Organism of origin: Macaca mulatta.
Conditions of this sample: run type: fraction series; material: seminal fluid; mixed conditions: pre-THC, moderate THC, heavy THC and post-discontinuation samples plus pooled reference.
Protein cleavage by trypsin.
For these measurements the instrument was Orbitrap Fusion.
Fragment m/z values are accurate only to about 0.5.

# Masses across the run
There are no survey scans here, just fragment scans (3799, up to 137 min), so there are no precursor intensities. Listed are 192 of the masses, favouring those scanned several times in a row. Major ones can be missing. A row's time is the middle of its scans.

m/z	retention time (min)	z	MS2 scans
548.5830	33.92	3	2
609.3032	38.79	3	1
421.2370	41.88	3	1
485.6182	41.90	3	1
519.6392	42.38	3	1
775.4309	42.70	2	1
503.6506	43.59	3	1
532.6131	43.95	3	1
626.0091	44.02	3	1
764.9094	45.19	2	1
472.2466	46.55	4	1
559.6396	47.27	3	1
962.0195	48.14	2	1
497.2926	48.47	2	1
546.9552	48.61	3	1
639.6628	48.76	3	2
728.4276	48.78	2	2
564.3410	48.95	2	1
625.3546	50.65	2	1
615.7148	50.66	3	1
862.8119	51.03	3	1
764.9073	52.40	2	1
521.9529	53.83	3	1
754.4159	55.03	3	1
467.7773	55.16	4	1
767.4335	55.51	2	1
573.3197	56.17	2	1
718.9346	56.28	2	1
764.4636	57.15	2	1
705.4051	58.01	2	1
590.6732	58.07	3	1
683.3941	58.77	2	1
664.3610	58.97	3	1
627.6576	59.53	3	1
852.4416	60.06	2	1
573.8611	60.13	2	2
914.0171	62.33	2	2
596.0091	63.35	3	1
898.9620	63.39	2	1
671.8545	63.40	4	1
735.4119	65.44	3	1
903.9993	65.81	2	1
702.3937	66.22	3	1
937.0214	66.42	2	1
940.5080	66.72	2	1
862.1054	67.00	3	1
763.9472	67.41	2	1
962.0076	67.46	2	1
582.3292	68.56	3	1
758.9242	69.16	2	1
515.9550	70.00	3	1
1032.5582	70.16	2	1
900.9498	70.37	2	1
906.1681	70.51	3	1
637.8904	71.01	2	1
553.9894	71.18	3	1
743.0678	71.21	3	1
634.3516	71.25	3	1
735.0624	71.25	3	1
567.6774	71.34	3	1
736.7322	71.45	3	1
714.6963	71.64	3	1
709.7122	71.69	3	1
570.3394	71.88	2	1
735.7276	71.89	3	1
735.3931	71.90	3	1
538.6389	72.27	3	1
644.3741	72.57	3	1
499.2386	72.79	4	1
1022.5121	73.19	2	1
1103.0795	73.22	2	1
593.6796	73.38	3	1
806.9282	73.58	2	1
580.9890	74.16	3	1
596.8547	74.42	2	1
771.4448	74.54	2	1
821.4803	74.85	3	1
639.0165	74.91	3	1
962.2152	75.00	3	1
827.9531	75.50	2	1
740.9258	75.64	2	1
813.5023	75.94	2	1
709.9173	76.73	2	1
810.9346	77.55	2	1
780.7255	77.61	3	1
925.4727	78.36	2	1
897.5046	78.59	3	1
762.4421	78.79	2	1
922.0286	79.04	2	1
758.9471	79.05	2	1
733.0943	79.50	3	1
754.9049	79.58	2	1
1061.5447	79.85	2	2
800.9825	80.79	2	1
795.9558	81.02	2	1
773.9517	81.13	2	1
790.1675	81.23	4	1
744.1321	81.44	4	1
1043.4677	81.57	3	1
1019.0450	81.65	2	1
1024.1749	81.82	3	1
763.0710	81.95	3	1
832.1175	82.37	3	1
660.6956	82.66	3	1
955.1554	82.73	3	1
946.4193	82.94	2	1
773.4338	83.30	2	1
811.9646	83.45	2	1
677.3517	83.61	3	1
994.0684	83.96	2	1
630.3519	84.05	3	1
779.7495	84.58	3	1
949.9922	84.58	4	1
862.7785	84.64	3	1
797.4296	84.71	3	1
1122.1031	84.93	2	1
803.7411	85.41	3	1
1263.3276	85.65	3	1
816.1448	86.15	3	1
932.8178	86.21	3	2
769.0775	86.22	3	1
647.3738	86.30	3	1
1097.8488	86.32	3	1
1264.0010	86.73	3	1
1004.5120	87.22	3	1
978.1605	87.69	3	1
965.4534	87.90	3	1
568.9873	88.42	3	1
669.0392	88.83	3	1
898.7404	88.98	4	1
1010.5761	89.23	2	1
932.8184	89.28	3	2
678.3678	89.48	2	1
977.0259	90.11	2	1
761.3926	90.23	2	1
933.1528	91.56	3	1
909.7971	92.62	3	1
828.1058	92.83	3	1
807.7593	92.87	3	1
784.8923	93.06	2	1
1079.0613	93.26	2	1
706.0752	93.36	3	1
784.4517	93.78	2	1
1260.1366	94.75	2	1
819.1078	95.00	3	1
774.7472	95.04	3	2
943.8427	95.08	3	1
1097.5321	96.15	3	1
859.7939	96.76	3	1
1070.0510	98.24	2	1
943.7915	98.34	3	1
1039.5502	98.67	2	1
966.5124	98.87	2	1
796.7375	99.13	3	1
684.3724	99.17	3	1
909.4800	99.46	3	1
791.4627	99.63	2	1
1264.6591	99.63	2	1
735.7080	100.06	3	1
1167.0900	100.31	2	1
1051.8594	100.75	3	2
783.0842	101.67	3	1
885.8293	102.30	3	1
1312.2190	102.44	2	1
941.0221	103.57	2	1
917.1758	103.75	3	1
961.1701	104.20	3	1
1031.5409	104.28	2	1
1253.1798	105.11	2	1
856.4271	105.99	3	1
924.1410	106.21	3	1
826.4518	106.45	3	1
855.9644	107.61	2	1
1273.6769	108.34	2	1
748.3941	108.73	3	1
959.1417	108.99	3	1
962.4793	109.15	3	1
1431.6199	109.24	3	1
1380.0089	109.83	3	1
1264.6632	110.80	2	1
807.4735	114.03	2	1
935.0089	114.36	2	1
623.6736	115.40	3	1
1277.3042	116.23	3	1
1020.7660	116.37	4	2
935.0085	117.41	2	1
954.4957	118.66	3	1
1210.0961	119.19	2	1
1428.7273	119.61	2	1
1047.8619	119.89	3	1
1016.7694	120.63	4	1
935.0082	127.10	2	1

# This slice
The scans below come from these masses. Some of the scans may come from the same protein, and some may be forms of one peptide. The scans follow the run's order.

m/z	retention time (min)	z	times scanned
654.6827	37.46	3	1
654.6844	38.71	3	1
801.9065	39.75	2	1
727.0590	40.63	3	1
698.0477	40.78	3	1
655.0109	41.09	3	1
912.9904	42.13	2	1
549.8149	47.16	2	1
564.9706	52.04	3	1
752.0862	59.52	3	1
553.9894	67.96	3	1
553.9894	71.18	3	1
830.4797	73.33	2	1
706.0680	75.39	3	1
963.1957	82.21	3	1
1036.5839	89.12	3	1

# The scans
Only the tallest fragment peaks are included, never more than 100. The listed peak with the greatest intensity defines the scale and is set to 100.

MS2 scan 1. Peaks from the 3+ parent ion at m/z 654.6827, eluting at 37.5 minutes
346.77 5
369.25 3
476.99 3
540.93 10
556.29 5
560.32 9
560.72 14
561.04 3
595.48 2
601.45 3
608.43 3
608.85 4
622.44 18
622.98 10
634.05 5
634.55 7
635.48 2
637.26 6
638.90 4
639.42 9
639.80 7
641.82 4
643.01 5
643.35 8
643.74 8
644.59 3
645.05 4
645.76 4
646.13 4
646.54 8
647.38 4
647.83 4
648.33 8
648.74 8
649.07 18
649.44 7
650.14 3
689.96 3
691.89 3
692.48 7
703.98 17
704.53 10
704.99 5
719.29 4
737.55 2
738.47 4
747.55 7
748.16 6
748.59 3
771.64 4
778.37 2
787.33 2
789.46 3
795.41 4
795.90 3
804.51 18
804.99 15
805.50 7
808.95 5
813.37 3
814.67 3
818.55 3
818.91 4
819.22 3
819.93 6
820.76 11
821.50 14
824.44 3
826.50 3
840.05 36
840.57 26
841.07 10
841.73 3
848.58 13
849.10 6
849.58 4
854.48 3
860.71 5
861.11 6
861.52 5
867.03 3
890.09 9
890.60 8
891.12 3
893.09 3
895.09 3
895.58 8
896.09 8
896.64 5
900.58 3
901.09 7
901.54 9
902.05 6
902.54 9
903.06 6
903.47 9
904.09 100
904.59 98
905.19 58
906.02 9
Putative peptide: [+304.2071]-K[+304.2071]SQQYYSNAQH
Match confidence: 0.99
Not ruled out: none in contention
Fragment matches: 904.09 -> b10++ | 840.05 -> b9++ | 804.51 -> b8++ | 649.07 -> prec-H2O+++ | 622.44 -> b5++ | 703.98 -> b6++ | 540.93 -> b4++ | 556.29 -> y5+ | 719.29 -> y6+ | 737.55 -> b1+

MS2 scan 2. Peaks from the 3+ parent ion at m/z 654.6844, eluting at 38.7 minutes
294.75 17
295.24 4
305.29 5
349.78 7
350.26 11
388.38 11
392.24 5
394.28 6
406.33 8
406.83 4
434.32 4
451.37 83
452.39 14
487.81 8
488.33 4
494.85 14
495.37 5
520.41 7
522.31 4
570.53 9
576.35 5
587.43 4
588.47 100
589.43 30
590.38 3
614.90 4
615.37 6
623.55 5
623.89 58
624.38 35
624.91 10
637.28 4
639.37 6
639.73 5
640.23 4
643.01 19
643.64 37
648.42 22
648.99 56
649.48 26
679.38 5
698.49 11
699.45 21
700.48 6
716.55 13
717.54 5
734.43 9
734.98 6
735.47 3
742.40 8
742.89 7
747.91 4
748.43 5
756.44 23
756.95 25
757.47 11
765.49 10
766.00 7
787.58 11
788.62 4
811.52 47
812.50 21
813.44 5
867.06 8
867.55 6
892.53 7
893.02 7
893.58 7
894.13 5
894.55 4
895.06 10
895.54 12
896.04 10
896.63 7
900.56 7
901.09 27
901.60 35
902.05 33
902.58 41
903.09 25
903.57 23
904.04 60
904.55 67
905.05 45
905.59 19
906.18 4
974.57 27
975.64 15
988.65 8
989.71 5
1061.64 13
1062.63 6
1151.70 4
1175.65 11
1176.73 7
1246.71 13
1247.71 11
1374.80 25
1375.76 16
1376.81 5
Putative peptide: [+304.2071]-SQQYYSNAQHK[+304.2071]
Match confidence: 0.99
Not ruled out: none in contention
Fragment matches: 588.47 -> y2+ | 451.37 -> y1+ | 623.89 -> b8++ | 648.99 -> prec-H2O+++ | 811.52 -> b4+ | 901.60 -> y5+ | 589.43 -> y2+ M+1 | 974.57 -> b5+ | 1374.80 -> b9+ | 756.44 -> b10++ | 648.42 -> b3+ | 699.45 -> y3-NH3+ | 812.50 -> b4+ M+1 | 294.75 -> y2++ | 1375.76 -> b9+ M+1 | 975.64 -> b5+ M+1 | 494.85 -> y6++ | 452.39 -> y1+ M+1 | 1061.64 -> b6+ | 1246.71 -> b8+ | 716.55 -> y3+ | 1175.65 -> b7+ | 1247.71 -> b8+ M+1 | 698.49 -> y3-H2O+ | 787.58 -> y4+ | 570.53 -> y2-H2O+ | 988.65 -> y6+ | 406.33 -> b4++ | 487.81 -> b5++ | 520.41 -> b2+ | 1176.73 -> b7+ M+1 | 394.28 -> y4++ | 1062.63 -> b6+ M+1 | 700.48 -> y3-NH3+ M+1 | 576.35 -> y7++ | 717.54 -> y3+ M+1 | 989.71 -> y6+ M+1 | 392.24 -> b1+ | 434.32 -> y1-NH3+ | 614.90 -> b8-H2O++ | 1151.70 -> y7+ | 788.62 -> y4+ M+1 | 522.31 -> b6-H2O++

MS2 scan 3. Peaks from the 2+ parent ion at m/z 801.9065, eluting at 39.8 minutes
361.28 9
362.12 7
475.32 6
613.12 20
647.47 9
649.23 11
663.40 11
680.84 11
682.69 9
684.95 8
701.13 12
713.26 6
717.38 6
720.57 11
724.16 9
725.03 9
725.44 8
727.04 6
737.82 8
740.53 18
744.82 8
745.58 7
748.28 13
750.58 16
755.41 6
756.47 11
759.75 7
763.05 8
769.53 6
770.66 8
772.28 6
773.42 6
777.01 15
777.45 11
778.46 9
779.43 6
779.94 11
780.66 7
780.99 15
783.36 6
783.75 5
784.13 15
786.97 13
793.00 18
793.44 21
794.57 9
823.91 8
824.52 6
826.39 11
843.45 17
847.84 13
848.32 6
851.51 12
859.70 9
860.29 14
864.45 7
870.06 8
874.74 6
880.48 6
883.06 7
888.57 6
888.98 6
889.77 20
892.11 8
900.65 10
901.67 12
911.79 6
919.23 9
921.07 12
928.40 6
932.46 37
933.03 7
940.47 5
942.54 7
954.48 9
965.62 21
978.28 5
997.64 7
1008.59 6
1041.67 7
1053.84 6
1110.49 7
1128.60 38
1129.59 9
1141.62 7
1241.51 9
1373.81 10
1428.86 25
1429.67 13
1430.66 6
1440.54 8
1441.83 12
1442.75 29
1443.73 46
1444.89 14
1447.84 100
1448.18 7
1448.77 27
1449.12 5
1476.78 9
Putative peptide: [+304.2071]-GISSQYSNTGER
Match confidence: 0.99
Not ruled out: none in contention
Fragment matches: 1128.60 -> y10+ | 1428.86 -> b11+ | 793.00 -> prec-H2O++ | 1429.67 -> b11+ M+1 | 663.40 -> y6+ | 777.45 -> b5+ | 649.23 -> b4+ | 826.39 -> y7+ | 1241.51 -> y11+ | 954.48 -> y8+ | 1129.59 -> y10+ M+1 | 361.28 -> y3+ | 1041.67 -> y9+ | 1110.49 -> y10-H2O+ | 1141.62 -> b8+ | 475.32 -> b2+ | 940.47 -> b6+

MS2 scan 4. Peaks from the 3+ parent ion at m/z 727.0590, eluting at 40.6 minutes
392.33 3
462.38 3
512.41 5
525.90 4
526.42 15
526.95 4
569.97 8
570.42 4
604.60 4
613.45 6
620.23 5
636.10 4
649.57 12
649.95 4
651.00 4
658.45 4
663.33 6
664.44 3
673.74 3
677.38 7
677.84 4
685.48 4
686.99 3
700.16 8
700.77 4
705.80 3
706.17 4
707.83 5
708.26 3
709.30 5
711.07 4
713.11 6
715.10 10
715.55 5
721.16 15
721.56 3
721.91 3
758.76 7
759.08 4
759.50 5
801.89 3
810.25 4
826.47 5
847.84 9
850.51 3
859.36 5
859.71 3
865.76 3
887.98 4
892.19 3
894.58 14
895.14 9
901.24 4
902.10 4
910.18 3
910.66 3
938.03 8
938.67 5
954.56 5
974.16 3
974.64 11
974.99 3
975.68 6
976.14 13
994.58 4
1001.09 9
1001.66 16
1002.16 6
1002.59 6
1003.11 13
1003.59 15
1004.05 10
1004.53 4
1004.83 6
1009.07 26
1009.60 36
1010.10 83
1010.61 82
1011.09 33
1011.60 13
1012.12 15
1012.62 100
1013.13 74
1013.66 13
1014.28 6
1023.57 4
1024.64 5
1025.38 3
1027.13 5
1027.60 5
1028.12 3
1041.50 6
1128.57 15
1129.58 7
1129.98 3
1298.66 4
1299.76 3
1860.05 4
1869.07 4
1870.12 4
Compared with scan 3, the neutral mass is about 576.36 Da heavier. Shared peaks include scan 3's y6+, y7+, y8+, y9+ and y10+.
Putative peptide: [+304.2071]-SGK[+304.2071]GISSQYSNTGER
Match confidence: 0.90
Not ruled out: none in contention
Fragment matches: 526.42 -> b5++ | 721.16 -> prec-H2O+++ | 1128.57 -> y10+ | 894.58 -> y14++ | 1003.11 -> b14++ | 649.57 -> y12++ | 569.97 -> b6++ | 1129.58 -> y10+ M+1 | 677.38 -> b8++ | 663.33 -> y6+ | 1041.50 -> y9+ | 826.47 -> y7+ | 954.56 -> y8+ | 1298.66 -> y12+ | 759.08 -> b9++ | 1299.76 -> y12+ M+1 | 859.71 -> b11++ | 910.18 -> b12++ | 392.33 -> b1+ | 462.38 -> y4+ | 664.44 -> y6+ M+1

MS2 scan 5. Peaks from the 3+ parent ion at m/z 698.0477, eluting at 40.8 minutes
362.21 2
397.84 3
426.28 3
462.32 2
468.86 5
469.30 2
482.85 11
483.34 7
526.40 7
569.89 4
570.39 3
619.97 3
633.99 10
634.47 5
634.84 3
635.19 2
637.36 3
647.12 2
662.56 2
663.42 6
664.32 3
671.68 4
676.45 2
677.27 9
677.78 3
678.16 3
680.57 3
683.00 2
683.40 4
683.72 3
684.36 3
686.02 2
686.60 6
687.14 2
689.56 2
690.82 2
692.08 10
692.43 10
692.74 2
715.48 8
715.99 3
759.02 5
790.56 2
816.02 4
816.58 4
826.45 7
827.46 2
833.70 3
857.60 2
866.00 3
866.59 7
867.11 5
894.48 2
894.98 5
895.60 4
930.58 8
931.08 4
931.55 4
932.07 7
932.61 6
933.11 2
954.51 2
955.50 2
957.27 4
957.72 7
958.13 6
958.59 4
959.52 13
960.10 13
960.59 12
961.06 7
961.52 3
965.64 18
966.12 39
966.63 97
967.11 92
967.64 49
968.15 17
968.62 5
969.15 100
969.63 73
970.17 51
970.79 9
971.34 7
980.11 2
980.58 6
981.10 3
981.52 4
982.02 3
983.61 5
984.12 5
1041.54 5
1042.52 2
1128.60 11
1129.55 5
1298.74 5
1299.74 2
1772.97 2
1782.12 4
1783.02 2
Against scan 4, this peptide measures about 87.03 Da lighter. Recurring here: scan 4's y4+, y6+, y7+, y8+, y9+, y10+ and y12+. Moved by the same mass, divided by the ion's charge: scan 4's b5++ to 482.85 (b4++ here), b8++ to 633.99 (b7++ here), b9++ to 715.48 (b8++ here), b11++ to 816.02 (b10++ here), b14++ to 959.52 (b13++ here).
Putative peptide: [+304.2071]-GK[+304.2071]GISSQYSNTGER
Match confidence: 0.90
Not ruled out: none in contention
Fragment matches: 959.52 -> b13++ | 482.85 -> b4++ | 1128.60 -> y10+ | 692.43 -> prec-H2O+++ | 633.99 -> b7++ | 715.48 -> b8++ | 826.45 -> y7+ | 663.42 -> y6+ | 1041.54 -> y9+ | 1298.74 -> y12+ | 1129.55 -> y10+ M+1 | 894.98 -> b12++ | 759.02 -> b9++ | 816.02 -> b10++ | 866.00 -> y13++ | 954.51 -> y8+ | 1299.74 -> y12+ M+1 | 1042.52 -> y9+ M+1 | 827.46 -> y7+ M+1 | 955.50 -> y8+ M+1 | 462.32 -> y4+ | 362.21 -> b1+

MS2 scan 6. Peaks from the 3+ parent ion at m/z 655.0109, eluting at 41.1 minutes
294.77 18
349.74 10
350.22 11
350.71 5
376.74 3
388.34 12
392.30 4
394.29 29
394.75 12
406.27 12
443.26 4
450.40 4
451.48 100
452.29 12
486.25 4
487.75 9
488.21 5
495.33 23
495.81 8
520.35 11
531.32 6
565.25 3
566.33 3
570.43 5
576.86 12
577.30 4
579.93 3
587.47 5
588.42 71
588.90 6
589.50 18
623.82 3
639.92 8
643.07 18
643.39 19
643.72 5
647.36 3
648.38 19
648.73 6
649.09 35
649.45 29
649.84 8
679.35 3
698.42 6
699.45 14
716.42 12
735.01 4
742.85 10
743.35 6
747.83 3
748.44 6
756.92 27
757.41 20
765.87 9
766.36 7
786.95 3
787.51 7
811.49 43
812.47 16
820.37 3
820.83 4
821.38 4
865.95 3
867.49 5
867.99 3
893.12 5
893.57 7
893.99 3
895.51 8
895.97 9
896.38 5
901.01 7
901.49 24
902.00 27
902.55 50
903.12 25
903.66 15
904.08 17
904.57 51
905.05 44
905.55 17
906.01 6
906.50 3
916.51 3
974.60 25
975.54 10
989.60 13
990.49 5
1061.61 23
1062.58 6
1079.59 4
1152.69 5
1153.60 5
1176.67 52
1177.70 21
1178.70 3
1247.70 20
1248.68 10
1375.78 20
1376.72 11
Against scan 2, this peptide measures about 0.98 Da heavier. The peaks in common include scan 2's b10++, y1+, y2+, y2++, y3+, y4+, y4++ and y6++.
Putative peptide: [+304.2071]-SQQYYSN[+0.9840]AQHK[+304.2071]
Match confidence: 0.98
Not ruled out: none in contention
Fragment matches: 451.48 -> y1+ | 588.42 -> y2+ | 1176.67 -> b7+ | 902.55 -> y5+ | 811.49 -> b4+ | 649.09 -> prec-H2O+++ | 394.29 -> y4++ | 756.92 -> b10++ | 974.60 -> b5+ | 1061.61 -> b6+ | 495.33 -> y6++ | 1177.70 -> b7+ M+1 | 1375.78 -> b9+ | 1247.70 -> b8+ | 648.38 -> b3+ | 294.77 -> y2++ | 812.47 -> b4+ M+1 | 699.45 -> y3-NH3+ | 989.60 -> y6+ | 716.42 -> y3+ | 452.29 -> y1+ M+1 | 576.86 -> y7++ | 1376.72 -> b9+ M+1 | 520.35 -> b2+ | 1248.68 -> b8+ M+1 | 975.54 -> b5+ M+1 | 487.75 -> b5++ | 787.51 -> y4+ | 531.32 -> b6++ | 1062.58 -> b6+ M+1 | 588.90 -> b7++ | 1152.69 -> y7+ | 570.43 -> y2-H2O+ | 990.49 -> y6+ M+1 | 392.30 -> b1+ | 679.35 -> b9-H2O++

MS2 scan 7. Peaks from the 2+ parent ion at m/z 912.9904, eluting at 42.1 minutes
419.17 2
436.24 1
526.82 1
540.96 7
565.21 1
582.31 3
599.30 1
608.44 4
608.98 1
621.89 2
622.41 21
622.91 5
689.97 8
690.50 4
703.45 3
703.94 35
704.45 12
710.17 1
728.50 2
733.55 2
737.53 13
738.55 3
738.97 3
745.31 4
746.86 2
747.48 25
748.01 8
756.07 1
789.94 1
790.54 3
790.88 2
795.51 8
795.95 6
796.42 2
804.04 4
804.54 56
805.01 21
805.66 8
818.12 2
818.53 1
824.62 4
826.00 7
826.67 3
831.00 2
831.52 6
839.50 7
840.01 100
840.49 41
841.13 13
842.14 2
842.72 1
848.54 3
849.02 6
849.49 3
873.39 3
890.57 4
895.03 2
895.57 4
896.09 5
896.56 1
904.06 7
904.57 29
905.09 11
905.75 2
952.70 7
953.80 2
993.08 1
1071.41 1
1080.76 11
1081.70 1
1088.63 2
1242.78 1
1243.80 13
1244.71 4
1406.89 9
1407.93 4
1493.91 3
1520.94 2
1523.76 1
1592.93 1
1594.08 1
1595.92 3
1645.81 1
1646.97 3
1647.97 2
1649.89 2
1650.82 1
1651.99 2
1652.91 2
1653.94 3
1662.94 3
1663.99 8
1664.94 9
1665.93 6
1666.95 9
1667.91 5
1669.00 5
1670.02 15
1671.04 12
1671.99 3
Relative to scan 1, this peptide measures about 137.06 Da lighter. Shared peaks include scan 1's b1+, b5++, b6++, b8++ and b9++. Shifted by that mass: that scan's y6+ to 582.31 (y5+ here).
Putative peptide: [+304.2071]-K[+304.2071]SQQYYSNAQ
Match confidence: 0.99
Not ruled out: none in contention
Fragment matches: 840.01 -> b9++ | 804.54 -> b8++ | 703.94 -> b6++ | 747.48 -> b7++ | 622.41 -> b5++ | 1243.80 -> b5+ | 737.53 -> b1+ | 1080.76 -> b4+ | 1406.89 -> b6+ | 952.70 -> b3+ | 904.06 -> prec-H2O++ | 824.62 -> b2+ | 1244.71 -> b5+ M+1 | 745.31 -> y6+ | 1407.93 -> b6+ M+1 | 582.31 -> y5+ | 738.55 -> b1+ M+1 | 873.39 -> y7+ | 1493.91 -> b7+ | 953.80 -> b3+ M+1 | 1081.70 -> b4+ M+1

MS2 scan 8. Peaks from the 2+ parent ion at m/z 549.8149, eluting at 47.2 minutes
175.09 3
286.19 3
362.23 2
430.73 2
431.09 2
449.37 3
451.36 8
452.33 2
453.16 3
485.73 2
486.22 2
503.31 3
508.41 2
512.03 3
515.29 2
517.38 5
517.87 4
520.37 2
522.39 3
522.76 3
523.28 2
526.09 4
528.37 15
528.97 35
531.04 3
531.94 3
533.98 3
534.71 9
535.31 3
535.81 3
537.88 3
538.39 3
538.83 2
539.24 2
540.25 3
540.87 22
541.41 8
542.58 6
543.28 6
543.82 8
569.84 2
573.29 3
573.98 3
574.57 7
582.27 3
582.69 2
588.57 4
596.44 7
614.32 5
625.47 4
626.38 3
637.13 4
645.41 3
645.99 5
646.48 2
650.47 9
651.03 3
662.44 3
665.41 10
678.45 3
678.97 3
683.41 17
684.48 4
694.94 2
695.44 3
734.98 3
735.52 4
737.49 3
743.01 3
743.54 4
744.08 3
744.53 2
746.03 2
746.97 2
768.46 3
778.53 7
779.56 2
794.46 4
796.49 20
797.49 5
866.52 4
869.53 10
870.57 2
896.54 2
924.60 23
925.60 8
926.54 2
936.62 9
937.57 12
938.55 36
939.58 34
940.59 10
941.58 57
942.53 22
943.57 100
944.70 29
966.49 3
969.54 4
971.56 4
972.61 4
Putative peptide: [+304.2071]-GSFSIQR
Match confidence: 0.90
Not ruled out: none in contention
Fragment matches: 924.60 -> b6+ | 540.87 -> prec-H2O++ | 796.49 -> b5+ | 683.41 -> b4+ | 665.41 -> b4-H2O+ | 650.47 -> y5+ | 925.60 -> b6+ M+1 | 778.53 -> b5-H2O+ | 596.44 -> b3+ | 797.49 -> b5+ M+1 | 684.48 -> b4+ M+1 | 286.19 -> y2-NH3+ | 503.31 -> y4+ | 737.49 -> y6+ | 449.37 -> b2+ | 175.09 -> y1+ | 779.56 -> b5-H2O+ M+1 | 362.23 -> b1+

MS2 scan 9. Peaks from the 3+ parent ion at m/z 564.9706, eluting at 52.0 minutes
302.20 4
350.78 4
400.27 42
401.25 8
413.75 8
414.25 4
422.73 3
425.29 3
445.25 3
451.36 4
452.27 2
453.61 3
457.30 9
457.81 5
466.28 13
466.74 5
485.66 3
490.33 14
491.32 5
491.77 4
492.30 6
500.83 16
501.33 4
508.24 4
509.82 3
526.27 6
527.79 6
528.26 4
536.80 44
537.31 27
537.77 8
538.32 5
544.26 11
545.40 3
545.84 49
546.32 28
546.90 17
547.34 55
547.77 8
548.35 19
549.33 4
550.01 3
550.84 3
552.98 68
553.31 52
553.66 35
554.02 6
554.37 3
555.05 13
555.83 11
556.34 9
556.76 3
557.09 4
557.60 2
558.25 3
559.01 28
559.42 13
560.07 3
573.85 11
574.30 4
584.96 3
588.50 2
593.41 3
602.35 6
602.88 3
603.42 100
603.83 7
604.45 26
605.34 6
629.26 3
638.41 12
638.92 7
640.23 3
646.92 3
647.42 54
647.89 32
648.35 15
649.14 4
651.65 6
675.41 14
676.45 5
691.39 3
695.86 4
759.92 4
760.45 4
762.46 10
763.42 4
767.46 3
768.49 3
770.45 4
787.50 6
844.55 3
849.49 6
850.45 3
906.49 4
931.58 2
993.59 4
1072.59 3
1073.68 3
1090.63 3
Putative peptide: [+304.2071]-GQLPSGSSQFPQR
Match confidence: 0.99
Not ruled out: none in contention
Fragment matches: 603.42 -> b3+ | 547.34 -> y4+ | 647.42 -> b10++ | 545.84 -> y10++ | 536.80 -> y10-H2O++ | 400.27 -> y3+ | 559.01 -> prec-H2O+++ | 500.83 -> b8-H2O++ | 675.41 -> y5+ | 490.33 -> b2+ | 466.28 -> b7++ | 638.41 -> b10-H2O++ | 573.85 -> b9++ | 762.46 -> y6+ | 457.30 -> b7-H2O++ | 413.75 -> b6-H2O++ | 401.25 -> y3+ M+1 | 602.35 -> y11++ | 787.50 -> b5+ | 849.49 -> y7+ | 491.32 -> b2+ M+1 | 676.45 -> y5+ M+1 | 763.42 -> y6+ M+1 | 906.49 -> y8+ | 770.45 -> b5-NH3+ | 993.59 -> y9+ | 844.55 -> b6+ | 1090.63 -> y10+ | 850.45 -> y7+ M+1 | 425.29 -> y7++ | 931.58 -> b7+

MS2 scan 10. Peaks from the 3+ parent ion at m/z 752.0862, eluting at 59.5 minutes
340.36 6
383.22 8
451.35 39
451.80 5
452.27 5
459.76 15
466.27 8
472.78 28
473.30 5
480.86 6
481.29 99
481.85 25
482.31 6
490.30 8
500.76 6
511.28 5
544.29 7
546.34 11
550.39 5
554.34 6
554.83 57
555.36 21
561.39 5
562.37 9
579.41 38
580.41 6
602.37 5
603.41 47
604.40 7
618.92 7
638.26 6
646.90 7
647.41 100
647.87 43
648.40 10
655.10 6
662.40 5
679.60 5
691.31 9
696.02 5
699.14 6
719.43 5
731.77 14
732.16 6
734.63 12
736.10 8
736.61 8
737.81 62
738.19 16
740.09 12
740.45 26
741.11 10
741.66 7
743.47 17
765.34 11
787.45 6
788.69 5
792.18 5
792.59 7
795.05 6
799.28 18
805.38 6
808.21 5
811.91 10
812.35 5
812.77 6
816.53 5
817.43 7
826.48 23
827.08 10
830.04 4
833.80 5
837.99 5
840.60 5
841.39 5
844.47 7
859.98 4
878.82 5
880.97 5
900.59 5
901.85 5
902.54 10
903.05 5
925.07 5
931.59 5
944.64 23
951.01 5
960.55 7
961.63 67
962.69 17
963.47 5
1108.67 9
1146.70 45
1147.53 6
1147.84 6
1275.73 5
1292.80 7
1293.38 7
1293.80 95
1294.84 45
Putative peptide: [+304.2071]-GQLPSGSSQFPQR[+0.9840]QK[+304.2071]
Match confidence: 0.45
Not ruled out: [+304.2071]-GQLPSGSSQFPQ[+0.9840]RQK[+304.2071] (0.30); [+304.2071]-GQLPSGSSQFPQRQ[+0.9840]K[+304.2071] (0.20)
Too few site-determining ions to place the modification firmly.
Fragment matches, assuming the first: 647.41 -> b10++ | 481.29 -> y5++ | 1293.80 -> b10+ | 961.63 -> y5+ | 554.83 -> y6++ | 603.41 -> b3+ | 1294.84 -> b10+ M+1 | 1146.70 -> b9+ | 451.35 -> y1+ | 579.41 -> y2+ | 826.48 -> y12++ or b6-H2O+ | 944.64 -> y5-NH3+ | 962.69 -> y5+ M+1 | 734.63 -> y10++ | 902.54 -> b14++ | 562.37 -> y2-NH3+ | 1108.67 -> y6+ | 466.27 -> b7++ | 490.30 -> b2+ | 736.61 -> y3+ | 604.40 -> b3+ M+1 | 618.92 -> y7++ | 844.47 -> b6+ | 787.45 -> b5+ | 580.41 -> y2+ M+1 | 1147.53 -> b9+ M+1 | 662.40 -> y8++ | 473.30 -> b2-NH3+ | 1275.73 -> b10-H2O+ | 561.39 -> y2-H2O+ | 719.43 -> y3-NH3+ | 931.59 -> b7+

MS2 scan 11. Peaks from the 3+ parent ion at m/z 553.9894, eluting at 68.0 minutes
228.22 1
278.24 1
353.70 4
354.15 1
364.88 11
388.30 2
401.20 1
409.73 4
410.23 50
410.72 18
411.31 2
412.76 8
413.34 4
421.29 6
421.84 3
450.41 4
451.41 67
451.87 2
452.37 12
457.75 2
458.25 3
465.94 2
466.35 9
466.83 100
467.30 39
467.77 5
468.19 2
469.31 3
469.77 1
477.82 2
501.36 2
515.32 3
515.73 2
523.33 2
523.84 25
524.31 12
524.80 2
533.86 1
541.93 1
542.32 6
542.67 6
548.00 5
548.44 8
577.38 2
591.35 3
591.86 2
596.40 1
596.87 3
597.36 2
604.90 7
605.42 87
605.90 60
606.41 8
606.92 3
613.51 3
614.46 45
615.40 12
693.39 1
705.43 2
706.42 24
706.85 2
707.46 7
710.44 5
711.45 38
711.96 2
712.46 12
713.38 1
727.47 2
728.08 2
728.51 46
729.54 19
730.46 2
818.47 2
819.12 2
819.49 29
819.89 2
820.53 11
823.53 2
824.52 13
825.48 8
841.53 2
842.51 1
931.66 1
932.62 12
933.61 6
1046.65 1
Putative peptide: [+304.2071]-GSQELLNYK[+304.2071]
Match confidence: 0.99
Not ruled out: none in contention
Fragment matches: 466.83 -> b6++ | 605.42 -> b8++ | 451.41 -> y1+ | 410.23 -> b5++ | 728.51 -> y3+ | 614.46 -> y2+ | 711.45 -> y3-NH3+ | 819.49 -> b5+ | 523.84 -> b7++ | 706.42 -> b4+ | 729.54 -> y3+ M+1 | 824.52 -> y4-NH3+ | 932.62 -> b6+ | 615.40 -> y2+ M+1 | 364.88 -> y3++ | 825.48 -> y4-NH3+ M+1 | 933.61 -> b6+ M+1 | 542.32 -> y6++ | 710.44 -> y3-H2O+ | 577.38 -> b3+ | 841.53 -> y4+ | 842.51 -> y4+ M+1

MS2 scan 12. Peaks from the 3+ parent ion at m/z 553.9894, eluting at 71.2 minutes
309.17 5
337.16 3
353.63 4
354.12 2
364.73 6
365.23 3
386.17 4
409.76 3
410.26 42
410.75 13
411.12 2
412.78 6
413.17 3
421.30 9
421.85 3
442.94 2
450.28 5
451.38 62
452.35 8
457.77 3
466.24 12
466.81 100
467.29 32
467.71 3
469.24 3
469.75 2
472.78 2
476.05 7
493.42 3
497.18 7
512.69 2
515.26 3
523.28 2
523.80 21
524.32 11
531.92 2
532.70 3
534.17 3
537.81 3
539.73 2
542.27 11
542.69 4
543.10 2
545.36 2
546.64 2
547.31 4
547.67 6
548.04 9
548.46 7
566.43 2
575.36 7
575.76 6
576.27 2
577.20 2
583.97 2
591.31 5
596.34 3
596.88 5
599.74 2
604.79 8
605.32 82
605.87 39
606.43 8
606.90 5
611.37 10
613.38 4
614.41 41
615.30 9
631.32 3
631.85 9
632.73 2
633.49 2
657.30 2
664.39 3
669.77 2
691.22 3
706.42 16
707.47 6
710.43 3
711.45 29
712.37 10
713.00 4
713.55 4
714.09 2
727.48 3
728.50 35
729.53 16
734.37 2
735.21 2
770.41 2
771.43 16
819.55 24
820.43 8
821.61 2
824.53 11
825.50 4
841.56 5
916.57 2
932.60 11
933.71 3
The same precursor as scan 11, but 3 min later. Recurring here: scan 11's b6++, b7++, b8++, y1+, y2+, y3+, y4+ and y6++.
Putative peptide: [+304.2071]-GSQELLNYK[+304.2071]
Match confidence: 0.99
Not ruled out: none in contention
Fragment matches: 466.81 -> b6++ | 605.32 -> b8++ | 451.38 -> y1+ | 410.26 -> b5++ | 614.41 -> y2+ | 728.50 -> y3+ | 711.45 -> y3-NH3+ | 819.55 -> b5+ | 523.80 -> b7++ | 706.42 -> b4+ | 729.53 -> y3+ M+1 | 542.27 -> y6++ | 824.53 -> y4-NH3+ | 932.60 -> b6+ | 712.37 -> y3-NH3+ M+1 | 615.30 -> y2+ M+1 | 548.04 -> prec-H2O+++ | 421.30 -> a2+ or y4++ | 452.35 -> y1+ M+1 | 820.43 -> b5+ M+1 | 707.47 -> b4+ M+1 | 841.56 -> y4+ | 825.50 -> y4-NH3+ M+1 | 933.71 -> b6+ M+1

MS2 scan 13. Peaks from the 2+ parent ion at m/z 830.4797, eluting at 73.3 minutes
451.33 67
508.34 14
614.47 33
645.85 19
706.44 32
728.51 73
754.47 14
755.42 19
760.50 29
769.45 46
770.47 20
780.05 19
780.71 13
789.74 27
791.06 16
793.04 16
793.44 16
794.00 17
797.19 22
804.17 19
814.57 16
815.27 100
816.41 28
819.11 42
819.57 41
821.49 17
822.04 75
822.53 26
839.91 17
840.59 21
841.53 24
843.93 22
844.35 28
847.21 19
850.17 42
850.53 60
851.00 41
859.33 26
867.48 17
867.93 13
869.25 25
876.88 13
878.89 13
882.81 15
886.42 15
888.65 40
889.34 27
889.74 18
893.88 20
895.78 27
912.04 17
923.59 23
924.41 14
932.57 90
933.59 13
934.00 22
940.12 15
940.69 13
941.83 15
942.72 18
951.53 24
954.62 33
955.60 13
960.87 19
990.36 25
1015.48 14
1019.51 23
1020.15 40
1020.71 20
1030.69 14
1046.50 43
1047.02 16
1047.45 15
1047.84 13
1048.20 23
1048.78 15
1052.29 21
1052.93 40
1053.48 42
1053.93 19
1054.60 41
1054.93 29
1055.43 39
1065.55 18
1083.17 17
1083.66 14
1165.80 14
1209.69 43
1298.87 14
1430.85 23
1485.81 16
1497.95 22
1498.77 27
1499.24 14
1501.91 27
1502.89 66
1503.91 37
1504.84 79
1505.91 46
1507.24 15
Same neutral mass as scan 11, at another charge, but 5 min later. Recurring here: that scan's b4+, b5+, b6+, y1+, y2+, y3+ and y4+.
Putative peptide: [+304.2071]-GSQELLNYK[+304.2071]
Match confidence: 0.99
Not ruled out: none in contention
Fragment matches: 932.57 -> b6+ | 728.51 -> y3+ | 451.33 -> y1+ | 1209.69 -> b8+ | 1046.50 -> b7+ | 819.57 -> b5+ | 954.62 -> y5+ | 614.47 -> y2+ | 706.44 -> b4+ | 841.53 -> y4+ | 821.49 -> prec-H2O++ | 1083.66 -> y6+ | 1298.87 -> y8+ | 955.60 -> y5+ M+1 | 933.59 -> b6+ M+1

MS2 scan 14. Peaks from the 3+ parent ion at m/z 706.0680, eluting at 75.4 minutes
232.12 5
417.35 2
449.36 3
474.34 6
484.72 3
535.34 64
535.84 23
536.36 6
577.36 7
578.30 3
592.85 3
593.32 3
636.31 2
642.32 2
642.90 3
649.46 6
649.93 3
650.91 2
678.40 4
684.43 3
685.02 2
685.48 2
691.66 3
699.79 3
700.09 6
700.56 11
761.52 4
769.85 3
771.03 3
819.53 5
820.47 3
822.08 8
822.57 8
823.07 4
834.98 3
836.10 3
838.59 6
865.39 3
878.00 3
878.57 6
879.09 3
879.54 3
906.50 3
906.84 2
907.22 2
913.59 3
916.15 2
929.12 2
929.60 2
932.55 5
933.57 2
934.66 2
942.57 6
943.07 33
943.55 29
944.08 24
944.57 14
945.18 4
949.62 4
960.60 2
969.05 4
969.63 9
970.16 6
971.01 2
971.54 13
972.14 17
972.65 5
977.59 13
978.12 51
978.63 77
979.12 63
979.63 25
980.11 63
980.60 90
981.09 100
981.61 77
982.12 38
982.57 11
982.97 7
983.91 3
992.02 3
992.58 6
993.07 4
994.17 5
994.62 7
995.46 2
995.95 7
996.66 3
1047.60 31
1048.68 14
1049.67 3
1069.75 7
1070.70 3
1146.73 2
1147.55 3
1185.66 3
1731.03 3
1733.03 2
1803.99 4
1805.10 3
Compared with scan 11, the neutral mass is about 456.24 Da heavier. The peaks in common include scan 11's b3+, b5+ and b6+. Moved by the same mass, divided by the ion's charge: scan 11's y3++ to 592.85 (y7++ here).
Putative peptide: [+304.2071]-GSQELLN[+0.9840]YK[+304.2071]LEGR
Match confidence: 0.90
Not ruled out: none in contention
Fragment matches: 535.34 -> y6++ | 943.07 -> b11++ | 1047.60 -> b7+ | 1048.68 -> b7+ M+1 | 971.54 -> b12++ | 822.08 -> b9++ | 577.36 -> b3+ | 1069.75 -> y6+ | 649.46 -> y8++ | 474.34 -> y4+ | 819.53 -> b5+ | 232.12 -> y2+ | 932.55 -> b6+ | 578.30 -> b3+ M+1 | 449.36 -> b2+ | 906.50 -> y5+ | 1070.70 -> y6+ M+1 | 820.47 -> b5+ M+1 | 592.85 -> y7++ | 878.00 -> y12++ | 933.57 -> b6+ M+1

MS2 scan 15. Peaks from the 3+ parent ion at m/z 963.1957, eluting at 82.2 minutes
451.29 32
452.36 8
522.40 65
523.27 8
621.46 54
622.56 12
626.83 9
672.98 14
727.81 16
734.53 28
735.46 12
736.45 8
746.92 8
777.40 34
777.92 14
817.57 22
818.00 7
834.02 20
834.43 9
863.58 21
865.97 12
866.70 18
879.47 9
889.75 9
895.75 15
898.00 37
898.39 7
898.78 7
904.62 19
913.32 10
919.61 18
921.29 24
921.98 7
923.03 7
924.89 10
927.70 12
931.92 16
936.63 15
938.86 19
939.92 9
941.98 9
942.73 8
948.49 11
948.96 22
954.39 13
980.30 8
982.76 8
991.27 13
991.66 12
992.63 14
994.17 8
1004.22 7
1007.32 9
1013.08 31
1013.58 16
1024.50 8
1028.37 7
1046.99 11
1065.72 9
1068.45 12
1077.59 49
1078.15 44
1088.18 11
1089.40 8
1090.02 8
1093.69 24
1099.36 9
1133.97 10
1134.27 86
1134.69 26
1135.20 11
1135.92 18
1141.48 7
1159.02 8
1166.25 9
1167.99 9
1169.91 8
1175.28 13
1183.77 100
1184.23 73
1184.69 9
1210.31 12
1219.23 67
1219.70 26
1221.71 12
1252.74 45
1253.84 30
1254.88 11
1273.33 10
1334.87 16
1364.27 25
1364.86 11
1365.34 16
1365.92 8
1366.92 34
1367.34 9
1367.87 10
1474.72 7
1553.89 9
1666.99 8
Putative peptide: [+304.2071]-GRTQGGSQTNYVLQTEELVAK[+304.2071]
Match confidence: 0.99
Not ruled out: none in contention
Fragment matches: 1183.77 -> b19++ | 1134.27 -> b18++ | 1219.23 -> b20++ | 522.40 -> y2+ | 621.46 -> y3+ | 1077.59 -> b17++ | 898.00 -> b14++ | 777.40 -> b12++ | 451.29 -> y1+ | 1013.08 -> b16++ | 734.53 -> y4+ | 1093.69 -> y7+ | 863.58 -> y5+ | 834.02 -> b13++ | 1334.87 -> y9+ | 727.81 -> b11++ | 992.63 -> y6+ | 735.46 -> y4+ M+1 | 622.56 -> y3+ M+1 | 1210.31 -> b20-H2O++ | 1221.71 -> y8+ | 948.49 -> b7+ or b15++ | 1553.89 -> b12+ | 1666.99 -> b13+ | 523.27 -> y2+ M+1 | 452.36 -> y1+ M+1 | 1004.22 -> b16-H2O++

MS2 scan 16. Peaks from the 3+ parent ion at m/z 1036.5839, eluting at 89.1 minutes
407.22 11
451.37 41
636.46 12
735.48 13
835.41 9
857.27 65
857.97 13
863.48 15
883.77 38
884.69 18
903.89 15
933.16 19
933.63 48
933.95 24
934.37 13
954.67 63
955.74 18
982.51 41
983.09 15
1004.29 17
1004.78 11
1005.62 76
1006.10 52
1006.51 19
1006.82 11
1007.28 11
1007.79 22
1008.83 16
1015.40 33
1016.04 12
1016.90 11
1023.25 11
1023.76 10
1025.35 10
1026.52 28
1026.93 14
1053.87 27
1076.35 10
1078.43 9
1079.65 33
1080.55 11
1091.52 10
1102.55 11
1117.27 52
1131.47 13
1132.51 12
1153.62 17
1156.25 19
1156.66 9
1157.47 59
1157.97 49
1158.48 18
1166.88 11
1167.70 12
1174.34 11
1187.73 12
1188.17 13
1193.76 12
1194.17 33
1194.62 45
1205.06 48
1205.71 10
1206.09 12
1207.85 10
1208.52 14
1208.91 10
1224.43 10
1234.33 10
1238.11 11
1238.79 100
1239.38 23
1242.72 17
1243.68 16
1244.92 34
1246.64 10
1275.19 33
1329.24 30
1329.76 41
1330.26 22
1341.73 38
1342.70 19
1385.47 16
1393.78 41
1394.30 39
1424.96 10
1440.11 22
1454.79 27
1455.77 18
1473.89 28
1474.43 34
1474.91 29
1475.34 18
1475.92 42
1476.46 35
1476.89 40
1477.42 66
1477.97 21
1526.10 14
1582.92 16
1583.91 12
Putative peptide: [+304.2071]-TQGGSQTN[+0.9840]YVLQTEELVAK[+304.2071]K[+304.2071]
Match confidence: 0.90
Not ruled out: none in contention
Fragment matches: 954.67 -> y3+ | 933.63 -> y11++ | 451.37 -> y1+ | 1341.73 -> b10+ | 883.77 -> y2+ | 1079.65 -> b8+ | 1015.40 -> y12++ | 1329.24 -> b19++ | 1454.79 -> b11+ | 1053.87 -> y4+ | 1342.70 -> b10+ M+1 | 1455.77 -> b11+ M+1 | 955.74 -> y3+ M+1 | 884.69 -> y2+ M+1 | 1242.72 -> b9+ | 1243.68 -> b9+ M+1 | 1582.92 -> b12+ | 863.48 -> b6+ | 1526.10 -> y8+ | 735.48 -> b5+ | 1583.91 -> b12+ M+1 | 1166.88 -> y5+ | 1080.55 -> b8+ M+1 | 1424.96 -> y7+

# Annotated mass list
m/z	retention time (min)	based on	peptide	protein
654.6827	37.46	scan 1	[+304.2071]-K[+304.2071]SQQYYSNAQH	Semenogelin II (A0A5F8AN13)
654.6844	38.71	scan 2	[+304.2071]-SQQYYSNAQHK[+304.2071]	Semenogelin II (A0A5F8AN13)
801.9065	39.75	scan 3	[+304.2071]-GISSQYSNTGER	Semenogelin II (A0A5F8AN13)
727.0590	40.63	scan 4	[+304.2071]-SGK[+304.2071]GISSQYSNTGER	Semenogelin II (A0A5F8AN13)
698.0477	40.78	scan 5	[+304.2071]-GK[+304.2071]GISSQYSNTGER	Semenogelin II (A0A5F8AN13)
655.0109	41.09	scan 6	[+304.2071]-SQQYYSN[+0.9840]AQHK[+304.2071]	Semenogelin II (A0A5F8AN13)
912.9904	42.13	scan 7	[+304.2071]-K[+304.2071]SQQYYSNAQ	Semenogelin II (A0A5F8AN13)
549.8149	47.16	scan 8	[+304.2071]-GSFSIQR	Semenogelin II (A0A5F8AN13)
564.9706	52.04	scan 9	[+304.2071]-GQLPSGSSQFPQR	Semenogelin II (A0A5F8AN13)
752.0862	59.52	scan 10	[+304.2071]-GQLPSGSSQFPQR[+0.9840]QK[+304.2071] (site uncertain)	Semenogelin II (A0A5F8AN13)
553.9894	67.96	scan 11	[+304.2071]-GSQELLNYK[+304.2071]	Semenogelin II (A0A5F8AN13)
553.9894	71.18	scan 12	[+304.2071]-GSQELLNYK[+304.2071]	Semenogelin II (A0A5F8AN13)
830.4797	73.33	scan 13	[+304.2071]-GSQELLNYK[+304.2071]	Semenogelin II (A0A5F8AN13)
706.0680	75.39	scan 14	[+304.2071]-GSQELLN[+0.9840]YK[+304.2071]LEGR	Semenogelin II (A0A5F8AN13)
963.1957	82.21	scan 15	[+304.2071]-GRTQGGSQTNYVLQTEELVAK[+304.2071]	Semenogelin II (A0A5F8AN13)
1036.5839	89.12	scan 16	[+304.2071]-TQGGSQTN[+0.9840]YVLQTEELVAK[+304.2071]K[+304.2071]	Semenogelin II (A0A5F8AN13)

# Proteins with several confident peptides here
- Scans 1, 2, 3, 4, 5, 6, 7, 8, 9, 10, 11, 12, 13, 14, 15 and 16: 13 peptides of Semenogelin II (A0A5F8AN13). These scans cover residues 24-38, 55-61, 75-86, 96-108, 145-159 and 178-199 of its 756 residues.